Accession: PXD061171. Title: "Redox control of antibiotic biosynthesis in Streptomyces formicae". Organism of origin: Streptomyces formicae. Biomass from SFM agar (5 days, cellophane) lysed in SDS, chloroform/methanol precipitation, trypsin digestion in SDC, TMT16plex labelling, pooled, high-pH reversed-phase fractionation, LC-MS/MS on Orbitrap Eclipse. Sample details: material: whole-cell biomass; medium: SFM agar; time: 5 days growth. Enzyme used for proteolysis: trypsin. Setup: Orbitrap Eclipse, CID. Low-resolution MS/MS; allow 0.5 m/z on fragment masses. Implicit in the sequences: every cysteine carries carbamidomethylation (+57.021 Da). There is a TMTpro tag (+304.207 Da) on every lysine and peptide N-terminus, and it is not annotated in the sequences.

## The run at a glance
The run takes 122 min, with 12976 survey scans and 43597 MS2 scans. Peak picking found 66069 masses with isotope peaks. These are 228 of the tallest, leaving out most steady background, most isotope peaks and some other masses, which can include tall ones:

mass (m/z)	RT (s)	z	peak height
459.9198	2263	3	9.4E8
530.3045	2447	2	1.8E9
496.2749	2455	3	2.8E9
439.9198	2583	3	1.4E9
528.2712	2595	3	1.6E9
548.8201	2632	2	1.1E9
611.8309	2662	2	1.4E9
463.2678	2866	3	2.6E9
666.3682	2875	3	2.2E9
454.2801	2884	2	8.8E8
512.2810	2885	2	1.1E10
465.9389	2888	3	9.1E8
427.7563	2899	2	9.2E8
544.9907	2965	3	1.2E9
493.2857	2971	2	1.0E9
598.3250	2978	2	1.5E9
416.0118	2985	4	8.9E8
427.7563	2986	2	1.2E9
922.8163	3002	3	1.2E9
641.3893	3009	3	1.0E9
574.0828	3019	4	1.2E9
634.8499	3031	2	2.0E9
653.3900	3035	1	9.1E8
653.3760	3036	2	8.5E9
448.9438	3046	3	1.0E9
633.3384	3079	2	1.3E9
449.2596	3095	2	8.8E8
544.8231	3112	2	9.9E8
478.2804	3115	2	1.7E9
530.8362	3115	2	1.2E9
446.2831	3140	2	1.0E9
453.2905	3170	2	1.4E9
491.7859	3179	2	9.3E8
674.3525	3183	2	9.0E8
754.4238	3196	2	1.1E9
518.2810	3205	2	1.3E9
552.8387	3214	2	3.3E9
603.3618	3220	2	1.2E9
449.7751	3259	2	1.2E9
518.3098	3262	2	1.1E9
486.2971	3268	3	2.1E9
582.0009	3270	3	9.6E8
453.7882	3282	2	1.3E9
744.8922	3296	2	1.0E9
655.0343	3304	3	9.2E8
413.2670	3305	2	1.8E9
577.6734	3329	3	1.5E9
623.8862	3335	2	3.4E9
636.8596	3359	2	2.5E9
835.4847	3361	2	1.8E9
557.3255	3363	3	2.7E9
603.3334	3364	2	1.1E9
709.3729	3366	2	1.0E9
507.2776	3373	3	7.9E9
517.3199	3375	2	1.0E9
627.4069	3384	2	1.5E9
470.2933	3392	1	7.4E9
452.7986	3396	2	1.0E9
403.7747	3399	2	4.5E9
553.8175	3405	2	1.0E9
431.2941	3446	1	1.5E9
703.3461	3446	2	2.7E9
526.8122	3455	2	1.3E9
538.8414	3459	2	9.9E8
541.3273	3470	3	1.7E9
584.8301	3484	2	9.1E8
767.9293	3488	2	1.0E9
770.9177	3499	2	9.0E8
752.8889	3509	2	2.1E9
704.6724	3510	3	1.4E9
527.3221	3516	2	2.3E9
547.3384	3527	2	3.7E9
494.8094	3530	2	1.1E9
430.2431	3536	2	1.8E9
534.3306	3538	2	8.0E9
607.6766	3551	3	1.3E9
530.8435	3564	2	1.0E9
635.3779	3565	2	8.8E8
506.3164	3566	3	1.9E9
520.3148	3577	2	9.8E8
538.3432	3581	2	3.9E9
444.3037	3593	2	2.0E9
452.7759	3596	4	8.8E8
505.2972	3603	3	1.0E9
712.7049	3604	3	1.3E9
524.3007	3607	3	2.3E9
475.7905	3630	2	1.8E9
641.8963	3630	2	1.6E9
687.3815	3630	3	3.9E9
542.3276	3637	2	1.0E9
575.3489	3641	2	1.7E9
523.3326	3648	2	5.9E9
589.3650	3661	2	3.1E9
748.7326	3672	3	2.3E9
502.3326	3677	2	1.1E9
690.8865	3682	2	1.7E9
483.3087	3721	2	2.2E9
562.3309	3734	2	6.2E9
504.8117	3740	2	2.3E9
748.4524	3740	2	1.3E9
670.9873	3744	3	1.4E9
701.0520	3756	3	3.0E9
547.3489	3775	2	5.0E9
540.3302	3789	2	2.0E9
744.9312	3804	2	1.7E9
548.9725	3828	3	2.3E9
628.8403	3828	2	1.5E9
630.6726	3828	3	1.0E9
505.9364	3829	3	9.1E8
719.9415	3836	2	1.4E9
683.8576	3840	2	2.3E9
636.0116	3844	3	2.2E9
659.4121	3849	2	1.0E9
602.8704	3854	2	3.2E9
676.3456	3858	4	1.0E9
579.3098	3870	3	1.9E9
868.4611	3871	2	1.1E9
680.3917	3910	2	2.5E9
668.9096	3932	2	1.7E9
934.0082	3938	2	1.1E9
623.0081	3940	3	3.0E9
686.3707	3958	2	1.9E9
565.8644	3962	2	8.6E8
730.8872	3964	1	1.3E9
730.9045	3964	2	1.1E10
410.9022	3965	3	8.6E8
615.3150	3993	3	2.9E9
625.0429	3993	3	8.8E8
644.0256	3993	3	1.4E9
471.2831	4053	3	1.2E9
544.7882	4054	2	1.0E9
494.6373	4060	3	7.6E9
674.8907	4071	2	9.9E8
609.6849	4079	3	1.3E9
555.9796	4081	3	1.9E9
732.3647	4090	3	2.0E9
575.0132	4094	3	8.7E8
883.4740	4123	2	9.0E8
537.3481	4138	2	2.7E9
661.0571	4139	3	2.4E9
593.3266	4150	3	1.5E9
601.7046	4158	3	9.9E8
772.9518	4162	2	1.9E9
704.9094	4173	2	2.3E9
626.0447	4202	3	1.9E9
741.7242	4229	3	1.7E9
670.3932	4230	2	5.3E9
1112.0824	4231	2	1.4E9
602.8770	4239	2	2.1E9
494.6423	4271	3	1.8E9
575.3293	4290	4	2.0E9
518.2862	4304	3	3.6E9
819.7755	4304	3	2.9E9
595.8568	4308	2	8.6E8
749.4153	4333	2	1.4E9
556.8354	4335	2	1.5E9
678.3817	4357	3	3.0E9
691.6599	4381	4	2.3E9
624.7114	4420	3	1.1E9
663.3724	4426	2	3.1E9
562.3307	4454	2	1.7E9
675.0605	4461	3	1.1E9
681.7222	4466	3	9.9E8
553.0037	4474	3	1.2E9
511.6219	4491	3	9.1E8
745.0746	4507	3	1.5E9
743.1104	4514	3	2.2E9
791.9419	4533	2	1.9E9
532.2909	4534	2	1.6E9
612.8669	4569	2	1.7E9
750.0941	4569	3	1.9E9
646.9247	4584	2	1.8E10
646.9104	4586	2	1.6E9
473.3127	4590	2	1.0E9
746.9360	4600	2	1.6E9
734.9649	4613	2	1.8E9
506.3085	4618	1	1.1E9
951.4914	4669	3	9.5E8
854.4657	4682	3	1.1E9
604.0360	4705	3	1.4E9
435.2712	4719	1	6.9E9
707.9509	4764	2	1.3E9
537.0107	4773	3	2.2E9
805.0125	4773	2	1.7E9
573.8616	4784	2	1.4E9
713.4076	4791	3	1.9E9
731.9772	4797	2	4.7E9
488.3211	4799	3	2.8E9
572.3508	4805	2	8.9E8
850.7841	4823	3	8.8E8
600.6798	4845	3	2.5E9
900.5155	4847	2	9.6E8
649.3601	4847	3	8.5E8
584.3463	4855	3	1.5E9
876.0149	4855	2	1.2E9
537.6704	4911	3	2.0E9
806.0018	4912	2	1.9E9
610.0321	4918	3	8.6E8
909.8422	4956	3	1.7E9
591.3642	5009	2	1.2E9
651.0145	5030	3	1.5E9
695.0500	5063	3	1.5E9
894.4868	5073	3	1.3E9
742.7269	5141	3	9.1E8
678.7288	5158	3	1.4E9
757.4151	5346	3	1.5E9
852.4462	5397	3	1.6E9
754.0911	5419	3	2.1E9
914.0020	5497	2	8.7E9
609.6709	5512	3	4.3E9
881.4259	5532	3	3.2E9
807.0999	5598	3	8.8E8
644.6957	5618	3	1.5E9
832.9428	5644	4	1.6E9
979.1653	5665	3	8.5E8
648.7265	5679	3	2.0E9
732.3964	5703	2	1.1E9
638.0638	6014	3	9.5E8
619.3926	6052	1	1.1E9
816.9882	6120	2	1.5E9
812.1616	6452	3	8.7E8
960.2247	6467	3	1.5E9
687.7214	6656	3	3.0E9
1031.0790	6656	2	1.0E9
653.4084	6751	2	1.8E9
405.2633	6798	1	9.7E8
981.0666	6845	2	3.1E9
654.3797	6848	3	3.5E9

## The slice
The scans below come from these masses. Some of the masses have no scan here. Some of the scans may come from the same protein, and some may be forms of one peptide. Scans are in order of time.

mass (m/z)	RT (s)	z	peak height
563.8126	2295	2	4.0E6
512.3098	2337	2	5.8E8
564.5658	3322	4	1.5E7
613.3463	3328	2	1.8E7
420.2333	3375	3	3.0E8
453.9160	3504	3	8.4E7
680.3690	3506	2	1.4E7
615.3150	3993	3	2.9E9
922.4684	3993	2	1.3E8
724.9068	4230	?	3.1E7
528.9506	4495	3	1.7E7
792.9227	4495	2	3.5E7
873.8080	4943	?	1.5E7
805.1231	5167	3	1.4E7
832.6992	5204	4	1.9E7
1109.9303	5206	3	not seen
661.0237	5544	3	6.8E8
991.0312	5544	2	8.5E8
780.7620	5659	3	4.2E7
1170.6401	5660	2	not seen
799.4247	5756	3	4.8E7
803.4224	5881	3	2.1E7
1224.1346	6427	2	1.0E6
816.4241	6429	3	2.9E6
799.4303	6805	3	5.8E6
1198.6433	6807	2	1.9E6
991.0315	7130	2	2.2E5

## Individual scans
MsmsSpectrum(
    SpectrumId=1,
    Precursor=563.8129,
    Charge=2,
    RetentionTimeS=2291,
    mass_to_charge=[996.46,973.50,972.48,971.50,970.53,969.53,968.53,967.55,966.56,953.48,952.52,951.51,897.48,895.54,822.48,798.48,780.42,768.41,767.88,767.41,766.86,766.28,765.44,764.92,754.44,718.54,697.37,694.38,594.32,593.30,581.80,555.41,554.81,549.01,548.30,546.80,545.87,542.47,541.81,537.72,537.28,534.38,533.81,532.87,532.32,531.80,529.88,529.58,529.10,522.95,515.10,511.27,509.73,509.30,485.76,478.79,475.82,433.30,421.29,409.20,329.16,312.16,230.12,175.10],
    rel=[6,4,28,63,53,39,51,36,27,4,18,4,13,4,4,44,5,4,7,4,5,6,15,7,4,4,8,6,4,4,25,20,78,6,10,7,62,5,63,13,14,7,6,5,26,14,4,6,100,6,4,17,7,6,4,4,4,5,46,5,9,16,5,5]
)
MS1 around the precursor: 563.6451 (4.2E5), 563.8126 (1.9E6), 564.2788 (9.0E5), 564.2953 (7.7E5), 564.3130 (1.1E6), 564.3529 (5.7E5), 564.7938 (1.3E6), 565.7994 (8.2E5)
Ranking:
1. GATYTPGR [firm]
Protein: ThiJ/PfpI family protein (KY5_0869, A0A291Q318)
Peak labels:
mz,ion
175.10,y1
312.16,y3-NH3
329.16,y3
433.30,b2
534.38,b3
554.81,precursor-H2O 2+
593.30,y5
694.38,y6
697.37,b4
765.44,y7
766.28,y7 13C
780.42,b5-H2O
798.48,b5
895.54,b6
952.52,b7
953.48,b7 13C

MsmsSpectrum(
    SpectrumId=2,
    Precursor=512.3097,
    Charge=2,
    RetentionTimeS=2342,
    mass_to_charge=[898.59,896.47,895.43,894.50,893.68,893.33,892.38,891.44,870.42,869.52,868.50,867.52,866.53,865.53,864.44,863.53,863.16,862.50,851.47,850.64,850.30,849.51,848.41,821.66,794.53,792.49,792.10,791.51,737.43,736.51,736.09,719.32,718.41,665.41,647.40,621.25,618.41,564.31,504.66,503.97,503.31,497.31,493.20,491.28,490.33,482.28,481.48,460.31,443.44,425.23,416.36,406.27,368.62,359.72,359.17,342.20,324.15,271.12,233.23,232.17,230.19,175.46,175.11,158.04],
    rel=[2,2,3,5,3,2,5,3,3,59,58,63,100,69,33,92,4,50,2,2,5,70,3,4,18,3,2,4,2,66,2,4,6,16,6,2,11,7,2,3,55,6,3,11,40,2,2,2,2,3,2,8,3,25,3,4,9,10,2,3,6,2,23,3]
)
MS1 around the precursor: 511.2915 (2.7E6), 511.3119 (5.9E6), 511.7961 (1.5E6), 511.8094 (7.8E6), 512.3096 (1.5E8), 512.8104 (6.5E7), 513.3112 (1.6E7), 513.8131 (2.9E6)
Ranking:
1. TSATAIR [firm]
Protein: Iron-sulfur cluster assembly ATPase protein SufC (KY5_1843c, A0A291Q538)
Peak labels:
mz,ion
158.04,y1-NH3
175.11,y1
271.12,y2-NH3
342.20,y3-NH3
359.17,y3
406.27,b1
493.20,b2
503.31,precursor-H2O 2+
564.31,b3
618.41,y6
647.40,b4-H2O
665.41,b4
718.41,b5-H2O
736.51,b5
737.43,b5 13C
849.51,b6

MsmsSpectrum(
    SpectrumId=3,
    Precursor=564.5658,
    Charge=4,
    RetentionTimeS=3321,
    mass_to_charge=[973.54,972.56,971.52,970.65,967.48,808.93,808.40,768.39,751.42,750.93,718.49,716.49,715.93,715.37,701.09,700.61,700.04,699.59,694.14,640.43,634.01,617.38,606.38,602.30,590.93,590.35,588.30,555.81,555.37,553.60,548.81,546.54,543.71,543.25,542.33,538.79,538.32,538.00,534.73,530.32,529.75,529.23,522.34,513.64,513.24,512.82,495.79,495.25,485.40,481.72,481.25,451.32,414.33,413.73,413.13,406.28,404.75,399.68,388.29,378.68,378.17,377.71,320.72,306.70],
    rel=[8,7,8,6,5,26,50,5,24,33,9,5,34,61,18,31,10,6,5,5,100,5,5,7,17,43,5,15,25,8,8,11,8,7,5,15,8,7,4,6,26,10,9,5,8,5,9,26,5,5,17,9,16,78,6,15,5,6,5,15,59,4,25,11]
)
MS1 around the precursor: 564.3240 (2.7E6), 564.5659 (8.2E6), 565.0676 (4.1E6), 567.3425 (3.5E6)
Ranking:
1. TPHDAYSGFTRPAVK [firm]
Protein: NAD(P)-binding domain-containing protein (KY5_8092, A0A291QMP1)
Peak labels:
mz,ion
320.72,b3 2+
378.17,a1 or b4 2+
406.28,b1
413.73,b5 2+
451.32,y1
485.40,b2-H2O
495.25,b6 2+ or y11-H2O 3+
529.75,b7-H2O 2+
538.79,b7 2+
590.35,y8 2+
634.01,y9 2+
640.43,b3
700.61,y4-H2O
715.37,y10 2+
718.49,y4
750.93,y11 2+
808.40,y12 2+
971.52,b6-H2O

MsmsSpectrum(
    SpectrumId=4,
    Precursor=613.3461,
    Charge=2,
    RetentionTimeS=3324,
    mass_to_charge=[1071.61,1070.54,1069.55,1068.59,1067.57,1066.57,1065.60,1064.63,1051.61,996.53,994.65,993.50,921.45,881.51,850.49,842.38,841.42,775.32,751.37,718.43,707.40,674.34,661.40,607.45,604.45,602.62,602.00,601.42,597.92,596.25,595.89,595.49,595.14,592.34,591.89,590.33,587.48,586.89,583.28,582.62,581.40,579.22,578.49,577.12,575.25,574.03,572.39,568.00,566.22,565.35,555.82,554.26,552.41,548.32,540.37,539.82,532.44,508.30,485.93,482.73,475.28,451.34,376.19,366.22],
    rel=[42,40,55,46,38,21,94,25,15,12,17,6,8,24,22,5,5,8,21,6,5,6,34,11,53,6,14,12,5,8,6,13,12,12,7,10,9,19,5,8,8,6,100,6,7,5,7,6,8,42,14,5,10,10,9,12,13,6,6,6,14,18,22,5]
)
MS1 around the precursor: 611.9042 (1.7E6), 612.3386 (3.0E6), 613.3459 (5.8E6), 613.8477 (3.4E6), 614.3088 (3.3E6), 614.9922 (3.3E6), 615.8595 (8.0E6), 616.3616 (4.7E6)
Ranking:
1. AVGEGYLGR [firm]
Protein: ATP synthase subunit alpha (atpA, A0A291QG55)
Peak labels:
mz,ion
376.19,b1 or y7 2+
475.28,b2
508.30,y4
532.44,b3
548.32,y5-NH3
565.35,y5
566.22,y5 13C
604.45,precursor-H2O 2+
661.40,b4
718.43,b5
751.37,y7
850.49,y8
881.51,b6
994.65,b7
1051.61,b8

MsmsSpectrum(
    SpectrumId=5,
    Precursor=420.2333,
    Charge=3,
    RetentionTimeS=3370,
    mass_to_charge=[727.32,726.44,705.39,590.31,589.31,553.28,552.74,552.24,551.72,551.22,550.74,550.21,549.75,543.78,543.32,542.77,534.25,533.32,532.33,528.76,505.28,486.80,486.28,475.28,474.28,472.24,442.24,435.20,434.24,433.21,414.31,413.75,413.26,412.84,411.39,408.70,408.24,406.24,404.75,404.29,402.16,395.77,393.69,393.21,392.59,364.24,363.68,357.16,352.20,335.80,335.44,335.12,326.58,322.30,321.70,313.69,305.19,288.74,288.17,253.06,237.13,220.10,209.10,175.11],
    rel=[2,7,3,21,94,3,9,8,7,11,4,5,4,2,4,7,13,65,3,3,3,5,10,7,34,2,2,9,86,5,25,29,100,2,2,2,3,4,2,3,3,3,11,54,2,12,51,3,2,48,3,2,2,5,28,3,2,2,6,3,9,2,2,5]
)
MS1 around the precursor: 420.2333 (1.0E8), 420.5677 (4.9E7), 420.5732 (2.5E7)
Ranking:
1. EVHDWIR [firm]
Protein: ThiJ/PfpI family protein (KY5_0869, A0A291Q318)
Peak labels:
mz,ion
175.11,y1
288.17,y2
335.80,b3 2+
363.68,y5 2+
393.21,b4 2+
406.24,a1
413.26,y6 2+
434.24,b1
435.20,b1 13C
474.28,y3
475.28,y3 13C
486.28,b5 2+
533.32,b2
534.25,b2 13C
542.77,b6 2+
589.31,y4
590.31,y4 13C
726.44,y5
727.32,y5 13C

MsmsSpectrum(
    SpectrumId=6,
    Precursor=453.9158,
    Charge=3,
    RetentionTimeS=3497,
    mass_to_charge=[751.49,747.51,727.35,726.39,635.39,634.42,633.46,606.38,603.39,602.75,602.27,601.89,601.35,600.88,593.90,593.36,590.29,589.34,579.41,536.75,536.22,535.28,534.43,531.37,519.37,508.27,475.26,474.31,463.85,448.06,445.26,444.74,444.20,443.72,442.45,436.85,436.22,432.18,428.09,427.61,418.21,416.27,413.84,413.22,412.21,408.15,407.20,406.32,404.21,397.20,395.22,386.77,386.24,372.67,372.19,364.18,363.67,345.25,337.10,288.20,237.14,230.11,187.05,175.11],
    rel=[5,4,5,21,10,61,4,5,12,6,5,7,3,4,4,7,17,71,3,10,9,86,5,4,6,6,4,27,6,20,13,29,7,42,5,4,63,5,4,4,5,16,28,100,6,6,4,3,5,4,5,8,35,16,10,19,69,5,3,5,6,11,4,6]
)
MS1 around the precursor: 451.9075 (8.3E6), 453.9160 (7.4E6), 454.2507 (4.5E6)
Compared with scan 5, this peptide measures about 101.05 Da heavier. The peaks in common include that scan's y1, y2, y3, y4, y5, y5 2+ and y6 2+. Shifted by that mass, divided by the ion's charge: that scan's b1 to 535.28 (b2 here), b2 to 634.42 (b3 here), b3 2+ to 386.24 (b4 2+ here), b4 2+ to 443.72 (b5 2+ here), b5 2+ to 536.75 (b6 2+ here).
Ranking:
1. TEVHDWIR [firm]
Protein: ThiJ/PfpI family protein (KY5_0869, A0A291Q318)
Peak labels:
mz,ion
175.11,y1
288.20,y2
363.67,y5 2+
386.24,b4 2+
406.32,b1
413.22,y6 2+
443.72,b5 2+
448.06,precursor-H2O 3+
474.31,y3
475.26,y3 13C
535.28,b2
536.22,b2 13C
536.75,b6 2+
589.34,y4
590.29,y4 13C
593.36,b7 2+
606.38,a3
634.42,b3
635.39,b3 13C
726.39,y5
727.35,y5 13C

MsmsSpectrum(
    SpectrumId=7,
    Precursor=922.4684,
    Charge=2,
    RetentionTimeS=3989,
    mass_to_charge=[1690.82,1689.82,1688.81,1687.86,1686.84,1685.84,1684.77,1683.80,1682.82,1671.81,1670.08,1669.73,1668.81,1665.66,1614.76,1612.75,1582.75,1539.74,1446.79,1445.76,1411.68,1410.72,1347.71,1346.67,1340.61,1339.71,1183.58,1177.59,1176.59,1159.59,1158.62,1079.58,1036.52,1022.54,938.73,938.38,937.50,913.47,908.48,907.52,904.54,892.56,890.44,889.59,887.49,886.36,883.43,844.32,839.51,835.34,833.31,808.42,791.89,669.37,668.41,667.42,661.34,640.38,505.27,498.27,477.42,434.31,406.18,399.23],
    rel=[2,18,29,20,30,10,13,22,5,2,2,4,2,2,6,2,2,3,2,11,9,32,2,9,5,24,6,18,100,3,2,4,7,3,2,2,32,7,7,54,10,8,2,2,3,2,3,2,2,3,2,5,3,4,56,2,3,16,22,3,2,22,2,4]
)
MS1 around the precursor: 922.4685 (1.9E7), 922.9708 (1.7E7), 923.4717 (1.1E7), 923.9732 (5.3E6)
Ranking:
1. EAYPGDVFYVHSR [firm]
Protein: ATP synthase subunit alpha (atpA, A0A291QG55)
Peak labels:
mz,ion
399.23,y3
406.18,a1
434.31,b1
477.42,a2
498.27,y4
505.27,b2
640.38,a3
661.34,y5
668.41,b3
669.37,b3 13C
791.89,b11 2+
808.42,y6
890.44,y7-NH3
907.52,y7
908.48,y7 13C
913.47,precursor-H2O 2+
937.50,b6
938.38,b6 13C
1022.54,y8
1036.52,b7
1079.58,y9
1158.62,y10-H2O
1159.59,y10-NH3
1176.59,y10
1177.59,y10 13C
1183.58,b8
1339.71,y11
1340.61,y11 13C
1346.67,b9
1347.71,b9 13C
1410.72,y12
1411.68,y12 13C
1445.76,b10
1446.79,b10 13C
1582.75,b11
1669.73,b12

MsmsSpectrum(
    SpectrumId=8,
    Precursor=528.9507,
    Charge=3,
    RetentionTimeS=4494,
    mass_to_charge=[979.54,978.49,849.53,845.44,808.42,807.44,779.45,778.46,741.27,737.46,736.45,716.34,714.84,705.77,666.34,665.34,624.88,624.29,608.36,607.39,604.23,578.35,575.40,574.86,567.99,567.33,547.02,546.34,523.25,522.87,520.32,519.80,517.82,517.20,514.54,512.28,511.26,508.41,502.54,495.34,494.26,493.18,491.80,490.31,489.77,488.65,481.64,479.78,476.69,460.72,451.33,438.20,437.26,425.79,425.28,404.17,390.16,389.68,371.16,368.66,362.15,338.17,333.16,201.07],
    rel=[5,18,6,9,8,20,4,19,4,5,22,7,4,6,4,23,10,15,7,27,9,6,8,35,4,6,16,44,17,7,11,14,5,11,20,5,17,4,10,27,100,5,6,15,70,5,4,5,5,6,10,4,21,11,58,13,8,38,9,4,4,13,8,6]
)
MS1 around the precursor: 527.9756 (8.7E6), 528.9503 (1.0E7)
Ranking:
1. ECALAEIGVYR [firm]
Protein: Ferritin-like domain-containing protein (KY5_1501c, A0A291Q489)
Peak labels:
mz,ion
338.17,y2
368.66,y6 2+
389.68,b4 2+
404.17,y7 2+
425.28,b5 2+
437.26,y3
438.20,y3 13C
460.72,y8 2+
489.77,b6 2+
494.26,y4
495.34,y4 13C
523.25,precursor-H2O 3+
546.34,b7 2+
567.33,y10-H2O 2+
574.86,b8 2+
607.39,y5
608.36,y5 13C
624.29,b9 2+
665.34,b3
666.34,b3 13C
736.45,y6
737.46,y6 13C
778.46,b4
779.45,b4 13C
807.44,y7
808.42,y7 13C
849.53,b5
978.49,b6
979.54,b6 13C

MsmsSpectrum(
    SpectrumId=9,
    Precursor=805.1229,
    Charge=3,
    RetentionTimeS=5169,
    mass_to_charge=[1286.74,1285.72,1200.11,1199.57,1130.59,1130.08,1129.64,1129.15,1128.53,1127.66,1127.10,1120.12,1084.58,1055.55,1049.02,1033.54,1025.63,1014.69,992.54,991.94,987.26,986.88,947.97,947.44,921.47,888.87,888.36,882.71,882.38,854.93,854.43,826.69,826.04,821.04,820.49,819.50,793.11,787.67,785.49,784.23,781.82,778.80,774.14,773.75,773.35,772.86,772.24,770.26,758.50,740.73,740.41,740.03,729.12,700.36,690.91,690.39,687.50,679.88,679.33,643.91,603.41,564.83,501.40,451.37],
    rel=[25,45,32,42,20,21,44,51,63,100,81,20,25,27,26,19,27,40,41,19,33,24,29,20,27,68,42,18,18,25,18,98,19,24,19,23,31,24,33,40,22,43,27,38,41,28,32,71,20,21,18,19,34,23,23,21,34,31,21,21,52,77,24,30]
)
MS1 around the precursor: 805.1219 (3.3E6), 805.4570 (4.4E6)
Ranking:
1. KFEDGTLGLALNLEER [firm]
Protein: ATP synthase subunit alpha (atpA, A0A291QG55)
Peak labels:
mz,ion
729.12,b8 2+
773.35,y6
785.49,b9 2+
821.04,b10 2+
1014.69,y9
1055.55,b14 2+
1120.12,b15 2+
1127.66,y10
1128.53,y10 13C
1285.72,y12

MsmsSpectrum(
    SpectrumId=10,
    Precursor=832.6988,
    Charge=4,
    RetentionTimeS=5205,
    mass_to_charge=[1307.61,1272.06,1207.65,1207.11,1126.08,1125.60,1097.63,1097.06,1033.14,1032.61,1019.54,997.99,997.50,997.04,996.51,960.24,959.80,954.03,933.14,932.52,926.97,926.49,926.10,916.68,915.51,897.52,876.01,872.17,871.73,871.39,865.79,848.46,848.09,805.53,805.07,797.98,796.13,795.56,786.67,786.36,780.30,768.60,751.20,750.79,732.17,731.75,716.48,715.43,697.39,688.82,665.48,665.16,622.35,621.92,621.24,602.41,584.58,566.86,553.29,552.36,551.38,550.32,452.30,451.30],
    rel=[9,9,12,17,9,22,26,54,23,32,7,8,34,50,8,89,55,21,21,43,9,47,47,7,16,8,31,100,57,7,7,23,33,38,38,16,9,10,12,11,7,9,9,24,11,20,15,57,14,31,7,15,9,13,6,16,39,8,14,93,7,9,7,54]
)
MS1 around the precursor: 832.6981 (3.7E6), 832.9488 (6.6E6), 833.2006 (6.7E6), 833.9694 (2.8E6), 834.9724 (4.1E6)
Ranking:
1. IAESGGAELADKLEAEGYEAYTK [firm]
Protein: Iron-sulfur cluster assembly ATPase protein SufC (KY5_1843c, A0A291Q538)
Peak labels:
mz,ion
451.30,y1
452.30,y1 13C
552.36,y2
553.29,y2 13C
697.39,y3-H2O
715.43,y3
716.48,y3 13C
780.30,y11-H2O 2+
786.67,y4
876.01,b12 2+
897.52,y5-H2O
915.51,y5
916.68,y5 13C
932.52,b13 2+
996.51,y12-H2O 2+
997.04,b14 2+
1019.54,b8
1032.61,b15 2+
1097.06,b16 2+
1125.60,b17 2+
1207.11,b18 2+
1272.06,b19 2+
1307.61,b20 2+

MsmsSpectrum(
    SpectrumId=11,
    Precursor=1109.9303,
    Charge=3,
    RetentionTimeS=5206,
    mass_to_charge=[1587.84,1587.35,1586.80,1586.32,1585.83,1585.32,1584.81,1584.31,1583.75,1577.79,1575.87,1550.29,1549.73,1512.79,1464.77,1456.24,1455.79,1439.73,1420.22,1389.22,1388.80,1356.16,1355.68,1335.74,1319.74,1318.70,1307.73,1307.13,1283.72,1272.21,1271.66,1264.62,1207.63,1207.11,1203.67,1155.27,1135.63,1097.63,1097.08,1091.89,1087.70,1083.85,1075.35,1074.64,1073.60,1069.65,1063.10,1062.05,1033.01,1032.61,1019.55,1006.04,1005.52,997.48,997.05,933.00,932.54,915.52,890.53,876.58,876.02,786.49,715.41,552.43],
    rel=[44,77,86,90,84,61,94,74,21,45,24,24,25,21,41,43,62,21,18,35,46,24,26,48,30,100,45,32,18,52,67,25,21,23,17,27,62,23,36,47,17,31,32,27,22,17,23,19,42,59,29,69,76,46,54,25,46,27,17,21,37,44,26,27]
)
Same neutral mass as scan 10, at another charge and at about the same time. Recurring here: that scan's b16 2+, b18 2+, b19 2+, b20 2+, y2, y3, y4 and y5.
Ranking:
1. IAESGGAELADKLEAEGYEAYTK [firm]
Protein: Iron-sulfur cluster assembly ATPase protein SufC (KY5_1843c, A0A291Q538)
Peak labels:
mz,ion
552.43,y2
715.41,y3
786.49,y4
876.02,b12 2+
890.53,b7
915.52,y5
932.54,b13 2+
997.05,b14 2+
1005.52,y12 2+
1019.55,b8
1032.61,b15 2+
1063.10,y13 2+
1097.08,b16 2+
1135.63,y7
1155.27,y15 2+
1203.67,b10
1207.11,b18 2+
1264.62,y8
1271.66,b19 2+
1283.72,y18 2+
1307.13,b20 2+
1318.70,b11
1319.74,b11 13C
1335.74,y9
1355.68,y20 2+
1388.80,b21 2+
1420.22,y21 2+
1439.73,b22 2+
1455.79,y22 2+
1464.77,y10
1577.79,y11

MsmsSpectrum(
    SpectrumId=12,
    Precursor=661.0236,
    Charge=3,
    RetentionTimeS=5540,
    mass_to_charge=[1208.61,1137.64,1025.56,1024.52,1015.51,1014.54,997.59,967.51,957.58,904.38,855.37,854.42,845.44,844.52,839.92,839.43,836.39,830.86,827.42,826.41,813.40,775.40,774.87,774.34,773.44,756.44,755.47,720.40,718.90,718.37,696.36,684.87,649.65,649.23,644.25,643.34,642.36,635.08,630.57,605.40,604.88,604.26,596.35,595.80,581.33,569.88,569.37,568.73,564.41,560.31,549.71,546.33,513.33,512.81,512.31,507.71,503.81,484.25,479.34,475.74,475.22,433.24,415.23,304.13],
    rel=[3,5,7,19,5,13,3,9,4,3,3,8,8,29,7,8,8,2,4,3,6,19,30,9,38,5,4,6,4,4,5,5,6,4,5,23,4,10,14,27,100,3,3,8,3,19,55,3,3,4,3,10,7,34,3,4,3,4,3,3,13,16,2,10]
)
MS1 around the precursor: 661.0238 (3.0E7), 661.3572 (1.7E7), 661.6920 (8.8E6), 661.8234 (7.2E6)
Relative to scan 9, this peptide measures about 432.30 Da lighter. The peaks in common include scan 9's y6 and y9. Shifted by that mass, divided by the ion's charge: that scan's b8 2+ to 512.81 (b7 2+ here), b9 2+ to 569.37 (b8 2+ here), b10 2+ to 604.88 (b9 2+ here), b14 2+ to 839.43 (b13 2+ here).
Ranking:
1. FEDGTLGLALNLEER [firm]
Protein: ATP synthase subunit alpha (atpA, A0A291QG55)
Peak labels:
mz,ion
304.13,y2
415.23,y3-H2O
433.24,y3
479.34,y8 2+
503.81,b7-H2O 2+
507.71,y9 2+
512.81,b7 2+
546.33,y4
564.41,y10 2+
569.37,b8 2+
581.33,b2
604.88,b9 2+
642.36,y5-H2O
643.34,y12 2+ or y5-NH3
696.36,b3
718.37,b11 2+
755.47,y6-H2O
773.44,y6
774.34,y6 13C
774.87,b12 2+
827.42,y7-NH3
836.39,b5-H2O
839.43,b13 2+
844.52,y7
845.44,y7 13C
854.42,b5
855.37,b5 13C
957.58,y8
967.51,b6
1014.54,y9
1015.51,y9 13C
1024.52,b7
1025.56,b7 13C
1137.64,b8
1208.61,b9

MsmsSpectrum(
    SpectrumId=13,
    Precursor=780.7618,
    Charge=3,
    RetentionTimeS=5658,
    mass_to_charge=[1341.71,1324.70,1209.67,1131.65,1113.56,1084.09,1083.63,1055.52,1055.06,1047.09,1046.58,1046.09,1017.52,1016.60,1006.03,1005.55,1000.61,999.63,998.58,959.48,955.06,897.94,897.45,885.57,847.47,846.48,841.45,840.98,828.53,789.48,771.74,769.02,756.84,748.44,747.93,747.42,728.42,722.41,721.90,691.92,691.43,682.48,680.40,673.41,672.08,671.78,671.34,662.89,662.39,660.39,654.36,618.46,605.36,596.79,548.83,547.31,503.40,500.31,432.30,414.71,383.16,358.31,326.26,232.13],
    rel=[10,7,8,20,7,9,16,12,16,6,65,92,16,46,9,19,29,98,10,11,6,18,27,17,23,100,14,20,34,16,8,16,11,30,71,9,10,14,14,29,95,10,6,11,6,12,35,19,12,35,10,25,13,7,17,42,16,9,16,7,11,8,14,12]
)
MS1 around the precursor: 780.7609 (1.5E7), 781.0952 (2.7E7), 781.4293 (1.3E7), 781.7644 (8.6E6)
Ranking:
1. VVDPLGNPIDGLGEIDTVGR [firm]
Protein: ATP synthase subunit alpha (atpA, A0A291QG55)
Peak labels:
mz,ion
232.13,y2
358.31,b4 2+
432.30,y4
503.40,b2
547.31,y5
618.46,b3
660.39,y6
671.34,y13 2+
682.48,b11-H2O 2+
691.43,b11 2+
728.42,y14 2+
747.93,b12 2+
756.84,y15 2+
789.48,y7
828.53,b5
840.98,b14 2+
846.48,y8
847.47,y8 13C
885.57,b6
897.45,b15 2+
955.06,b16 2+
959.48,y9
998.58,y10-H2O
999.63,b7
1000.61,b7 13C
1005.55,b17 2+
1016.60,y10
1017.52,y10 13C
1046.09,b18-H2O 2+
1055.06,b18 2+
1083.63,b19 2+
1113.56,y11-H2O
1131.65,y11
1209.67,b9
1341.71,y13

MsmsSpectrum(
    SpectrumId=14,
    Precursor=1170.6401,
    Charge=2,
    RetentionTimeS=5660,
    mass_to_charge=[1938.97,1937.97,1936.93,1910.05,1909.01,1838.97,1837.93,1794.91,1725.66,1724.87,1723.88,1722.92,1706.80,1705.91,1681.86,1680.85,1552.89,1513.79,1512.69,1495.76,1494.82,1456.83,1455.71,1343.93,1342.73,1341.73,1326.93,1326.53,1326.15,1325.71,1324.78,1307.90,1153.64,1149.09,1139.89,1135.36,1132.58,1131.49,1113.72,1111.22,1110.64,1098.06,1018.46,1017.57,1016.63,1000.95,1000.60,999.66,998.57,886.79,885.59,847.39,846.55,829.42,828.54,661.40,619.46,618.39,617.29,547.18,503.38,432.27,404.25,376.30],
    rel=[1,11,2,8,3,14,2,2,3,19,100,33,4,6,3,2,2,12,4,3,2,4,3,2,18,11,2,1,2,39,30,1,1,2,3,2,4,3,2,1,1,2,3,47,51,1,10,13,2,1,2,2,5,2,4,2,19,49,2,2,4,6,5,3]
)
Same neutral mass as scan 13, in a different charge state and at about the same time. Recurring here: that scan's b6, b7, y4, y5, y8, y10, y11 and y13.
Ranking:
1. VVDPLGNPIDGLGEIDTVGR [firm]
Protein: ATP synthase subunit alpha (atpA, A0A291QG55)
Peak labels:
mz,ion
376.30,a1
404.25,b1
432.27,y4
503.38,b2
547.18,y5
618.39,b3
619.46,b3 13C
828.54,b5
846.55,y8
847.39,y8 13C
885.59,b6
886.79,b6 13C
998.57,y10-H2O
999.66,b7
1000.60,b7 13C
1016.63,y10
1131.49,y11
1324.78,b10
1341.73,y13
1455.71,y14
1495.76,y15-NH3
1512.69,y15
1680.85,b14
1705.91,y17-NH3
1706.80,y17-NH3 13C
1722.92,y17
1909.01,b16
1936.93,y19

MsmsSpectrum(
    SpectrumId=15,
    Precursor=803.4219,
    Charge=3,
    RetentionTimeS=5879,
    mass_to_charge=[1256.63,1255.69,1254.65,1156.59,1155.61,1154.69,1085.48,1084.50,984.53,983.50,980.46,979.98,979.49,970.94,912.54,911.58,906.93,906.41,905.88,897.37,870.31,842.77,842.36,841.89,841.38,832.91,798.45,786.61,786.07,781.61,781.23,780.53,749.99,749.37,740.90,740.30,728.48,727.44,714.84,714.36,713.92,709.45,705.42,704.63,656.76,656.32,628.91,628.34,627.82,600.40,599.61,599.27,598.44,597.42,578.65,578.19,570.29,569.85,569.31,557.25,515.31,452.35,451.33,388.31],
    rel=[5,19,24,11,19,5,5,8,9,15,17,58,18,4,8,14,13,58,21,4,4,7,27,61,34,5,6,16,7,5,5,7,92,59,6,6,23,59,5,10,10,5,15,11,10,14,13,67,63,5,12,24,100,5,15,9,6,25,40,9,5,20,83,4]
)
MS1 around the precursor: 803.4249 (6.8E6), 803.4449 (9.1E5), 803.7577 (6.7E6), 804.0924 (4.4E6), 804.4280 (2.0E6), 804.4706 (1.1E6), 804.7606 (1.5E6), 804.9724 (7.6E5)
Ranking:
1. M[Oxidation]SDDTLTAVGDAIAEFK [firm]
Protein: ATP synthase subunit alpha (atpA, A0A291QG55)
Peak labels:
mz,ion
451.33,y1
578.65,b8 2+
598.44,y2
599.27,y2 13C
627.82,b9 2+ or y9 2+
656.32,b10 2+
709.45,y3-H2O
727.44,y3
728.48,y3 13C
749.37,b12 2+
780.53,y4-H2O
798.45,y4
841.89,b14 2+
870.31,b5
906.41,b15 2+
911.58,y5
912.54,y5 13C
979.49,b16 2+ or y16 2+
983.50,b6
984.53,b6 13C
1084.50,b7
1085.48,b7 13C
1154.69,y8
1155.61,b8
1156.59,b8 13C
1254.65,b9
1255.69,b9 13C

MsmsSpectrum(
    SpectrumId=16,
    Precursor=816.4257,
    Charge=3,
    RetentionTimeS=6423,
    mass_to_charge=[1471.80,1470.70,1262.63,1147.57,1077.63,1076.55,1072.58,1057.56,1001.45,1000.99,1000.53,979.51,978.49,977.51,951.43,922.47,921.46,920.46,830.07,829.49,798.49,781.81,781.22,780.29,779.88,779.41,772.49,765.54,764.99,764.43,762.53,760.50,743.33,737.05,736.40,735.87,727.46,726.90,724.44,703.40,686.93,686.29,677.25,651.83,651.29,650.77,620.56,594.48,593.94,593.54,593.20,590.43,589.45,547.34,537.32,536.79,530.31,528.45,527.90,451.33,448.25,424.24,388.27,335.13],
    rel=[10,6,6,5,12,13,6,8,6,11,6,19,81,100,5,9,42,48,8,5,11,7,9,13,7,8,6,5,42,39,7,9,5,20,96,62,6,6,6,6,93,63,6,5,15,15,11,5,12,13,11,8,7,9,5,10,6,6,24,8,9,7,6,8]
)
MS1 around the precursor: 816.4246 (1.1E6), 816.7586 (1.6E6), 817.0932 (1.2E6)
Ranking:
1. LYDGFTALDAVGPFEVLCR [firm]
Protein: ThiJ/PfpI family protein (KY5_0869, A0A291Q318)
Peak labels:
mz,ion
335.13,y2
448.25,y3
536.79,b7 2+
547.34,y4
593.54,b8 2+
651.29,b9 2+
686.29,b10 2+
726.90,b11-H2O 2+
735.87,b11 2+
764.43,b12 2+
920.46,y7
977.51,y8
1000.99,b16 2+
1001.45,b6
1057.56,b17 2+
1072.58,b7
1076.55,y9
1147.57,y10
1262.63,y11
1470.70,b11

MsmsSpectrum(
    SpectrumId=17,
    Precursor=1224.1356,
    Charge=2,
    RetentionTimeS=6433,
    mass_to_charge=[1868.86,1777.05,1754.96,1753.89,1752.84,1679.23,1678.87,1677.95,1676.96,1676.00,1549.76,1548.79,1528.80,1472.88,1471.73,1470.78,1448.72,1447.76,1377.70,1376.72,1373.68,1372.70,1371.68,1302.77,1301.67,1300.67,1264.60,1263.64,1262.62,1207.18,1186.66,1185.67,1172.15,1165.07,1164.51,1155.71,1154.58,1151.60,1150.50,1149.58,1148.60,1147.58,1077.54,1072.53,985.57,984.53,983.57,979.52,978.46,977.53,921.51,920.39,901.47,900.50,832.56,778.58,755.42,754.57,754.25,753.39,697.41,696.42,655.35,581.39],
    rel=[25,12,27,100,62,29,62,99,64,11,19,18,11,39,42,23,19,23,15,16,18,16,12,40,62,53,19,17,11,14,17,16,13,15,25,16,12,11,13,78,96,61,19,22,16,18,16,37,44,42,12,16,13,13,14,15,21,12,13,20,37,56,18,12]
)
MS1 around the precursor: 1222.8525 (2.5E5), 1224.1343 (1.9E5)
Same neutral mass as scan 16, in a different charge state and at about the same time. Shared peaks include that scan's b7, b11, y7, y8, y10 and y11.
Ranking:
1. LYDGFTALDAVGPFEVLCR [firm]
Protein: ThiJ/PfpI family protein (KY5_0869, A0A291Q318)
Peak labels:
mz,ion
581.39,b2
696.42,b3
753.39,b4
900.50,b5
920.39,y7
921.51,y7 13C
977.53,y8
983.57,b6-H2O
984.53,b6-NH3
1072.53,b7
1147.58,y10
1185.67,b8
1262.62,y11
1300.67,b9
1371.68,b10
1470.78,b11
1753.89,b14-H2O
1754.96,b14-H2O 13C

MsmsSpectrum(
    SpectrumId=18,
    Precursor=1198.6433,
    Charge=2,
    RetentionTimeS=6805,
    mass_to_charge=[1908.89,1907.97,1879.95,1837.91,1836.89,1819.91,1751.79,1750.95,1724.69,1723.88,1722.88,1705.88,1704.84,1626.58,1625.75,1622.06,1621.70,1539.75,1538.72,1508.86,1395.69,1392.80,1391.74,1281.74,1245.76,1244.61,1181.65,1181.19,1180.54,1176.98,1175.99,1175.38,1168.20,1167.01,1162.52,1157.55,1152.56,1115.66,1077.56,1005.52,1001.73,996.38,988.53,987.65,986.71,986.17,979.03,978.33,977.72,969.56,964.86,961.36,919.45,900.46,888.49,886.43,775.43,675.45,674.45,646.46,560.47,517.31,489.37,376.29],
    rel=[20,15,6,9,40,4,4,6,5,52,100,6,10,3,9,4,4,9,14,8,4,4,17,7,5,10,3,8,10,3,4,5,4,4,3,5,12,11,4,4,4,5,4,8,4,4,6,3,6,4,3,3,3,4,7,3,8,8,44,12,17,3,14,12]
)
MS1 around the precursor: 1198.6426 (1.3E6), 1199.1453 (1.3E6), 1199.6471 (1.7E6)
Ranking:
1. ALANPSFFENLLEEAASIR [firm]
Protein: NAD(P)-binding domain-containing protein (KY5_8092, A0A291QMP1)
Peak labels:
mz,ion
376.29,b1
489.37,b2
517.31,y5
560.47,b3
646.46,y6 or a4
674.45,b4
675.45,b4 13C
775.43,y7
888.49,y8
977.72,a7
987.65,b7-H2O
1001.73,y9
1005.52,b7
1115.66,y10
1152.56,b8
1244.61,y11
1245.76,y11 13C
1281.74,b9
1391.74,y12
1392.80,y12 13C
1395.69,b10
1508.86,b11
1538.72,y13
1539.75,y13 13C
1622.06,b12
1625.75,y14
1626.58,y14 13C
1704.84,y15-H2O
1722.88,y15
1723.88,y15 13C
1750.95,b13
1751.79,b13 13C
1819.91,y16-NH3
1836.89,y16
1837.91,y16 13C
1879.95,b14
1907.97,y17
1908.89,y17 13C

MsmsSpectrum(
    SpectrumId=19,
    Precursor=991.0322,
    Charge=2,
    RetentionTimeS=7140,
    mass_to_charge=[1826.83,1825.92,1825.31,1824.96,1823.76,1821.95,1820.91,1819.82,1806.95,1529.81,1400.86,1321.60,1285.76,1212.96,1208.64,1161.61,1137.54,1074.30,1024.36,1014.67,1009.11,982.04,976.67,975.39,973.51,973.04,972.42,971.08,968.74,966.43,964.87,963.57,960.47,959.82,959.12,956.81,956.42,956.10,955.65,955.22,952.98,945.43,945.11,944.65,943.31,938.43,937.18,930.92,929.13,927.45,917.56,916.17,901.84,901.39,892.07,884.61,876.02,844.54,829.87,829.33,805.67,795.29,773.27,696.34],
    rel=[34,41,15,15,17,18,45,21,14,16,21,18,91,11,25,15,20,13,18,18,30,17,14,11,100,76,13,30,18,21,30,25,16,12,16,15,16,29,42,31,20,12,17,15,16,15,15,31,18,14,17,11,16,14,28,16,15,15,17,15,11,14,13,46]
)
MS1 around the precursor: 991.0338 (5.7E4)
Same neutral mass as scan 12, in a different charge state, but 27 min later. Shared peaks include that scan's b3, b7, b8, b9, y6, y7 and y9.
Ranking:
1. FEDGTLGLALNLEER [firm]
Protein: ATP synthase subunit alpha (atpA, A0A291QG55)
Peak labels:
mz,ion
696.34,b3
773.27,y6
844.54,y7
982.04,precursor-H2O 2+
1014.67,y9
1024.36,b7
1137.54,b8
1208.64,b9
1285.76,y12
1321.60,b10
1400.86,y13
1529.81,y14
1806.95,b14

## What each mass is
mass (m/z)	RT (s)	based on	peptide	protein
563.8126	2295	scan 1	GATYTPGR	ThiJ/PfpI family protein (A0A291Q318)
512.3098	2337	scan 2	TSATAIR	Iron-sulfur cluster assembly ATPase protein SufC (A0A291Q538)
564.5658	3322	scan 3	TPHDAYSGFTRPAVK	NAD(P)-binding domain-containing protein (A0A291QMP1)
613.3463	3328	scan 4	AVGEGYLGR	atpA
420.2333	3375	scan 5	EVHDWIR	ThiJ/PfpI family protein (A0A291Q318)
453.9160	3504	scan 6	TEVHDWIR	ThiJ/PfpI family protein (A0A291Q318)
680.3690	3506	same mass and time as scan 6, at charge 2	TEVHDWIR	ThiJ/PfpI family protein (A0A291Q318)
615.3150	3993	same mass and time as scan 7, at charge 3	EAYPGDVFYVHSR	atpA
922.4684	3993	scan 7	EAYPGDVFYVHSR	atpA
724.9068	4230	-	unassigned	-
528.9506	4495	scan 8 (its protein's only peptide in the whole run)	ECALAEIGVYR	Ferritin-like domain-containing protein (A0A291Q489) (rests on one peptide)
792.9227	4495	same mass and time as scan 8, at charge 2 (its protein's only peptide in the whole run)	ECALAEIGVYR	Ferritin-like domain-containing protein (A0A291Q489) (rests on one peptide)
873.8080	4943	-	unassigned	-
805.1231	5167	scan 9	KFEDGTLGLALNLEER	atpA
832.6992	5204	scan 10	IAESGGAELADKLEAEGYEAYTK	Iron-sulfur cluster assembly ATPase protein SufC (A0A291Q538)
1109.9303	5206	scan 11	IAESGGAELADKLEAEGYEAYTK	Iron-sulfur cluster assembly ATPase protein SufC (A0A291Q538)
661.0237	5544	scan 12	FEDGTLGLALNLEER	atpA
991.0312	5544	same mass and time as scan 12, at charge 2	FEDGTLGLALNLEER	atpA
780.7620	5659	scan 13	VVDPLGNPIDGLGEIDTVGR	atpA
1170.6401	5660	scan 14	VVDPLGNPIDGLGEIDTVGR	atpA
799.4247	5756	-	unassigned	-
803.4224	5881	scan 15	M[Oxidation]SDDTLTAVGDAIAEFK	atpA
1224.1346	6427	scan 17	LYDGFTALDAVGPFEVLCR	ThiJ/PfpI family protein (A0A291Q318)
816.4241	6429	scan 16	LYDGFTALDAVGPFEVLCR	ThiJ/PfpI family protein (A0A291Q318)
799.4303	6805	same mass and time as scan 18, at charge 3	ALANPSFFENLLEEAASIR	NAD(P)-binding domain-containing protein (A0A291QMP1)
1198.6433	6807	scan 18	ALANPSFFENLLEEAASIR	NAD(P)-binding domain-containing protein (A0A291QMP1)
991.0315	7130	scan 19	FEDGTLGLALNLEER	atpA

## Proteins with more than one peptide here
- Scans 1, 5, 6, 16 and 17: 4 peptides of ThiJ/PfpI family protein (KY5_0869, A0A291Q318). These scans cover residues 59-77, 135-142 and 186-193 of its 266 residues.
- Scans 2, 10 and 11: 2 peptides of Iron-sulfur cluster assembly ATPase protein SufC (KY5_1843c, A0A291Q538). These scans cover residues 107-113 and 227-249 of its 254 residues.
- Scans 3 and 18: 2 peptides of NAD(P)-binding domain-containing protein (KY5_8092, A0A291QMP1). These scans cover residues 82-96 and 144-162 of its 297 residues.
- Scans 4, 7, 9, 12, 13, 14, 15 and 19: 6 peptides of ATP synthase subunit alpha (atpA, A0A291QG55). These scans cover residues 58-73, 102-130, 296-308 and 493-509 of its 530 residues.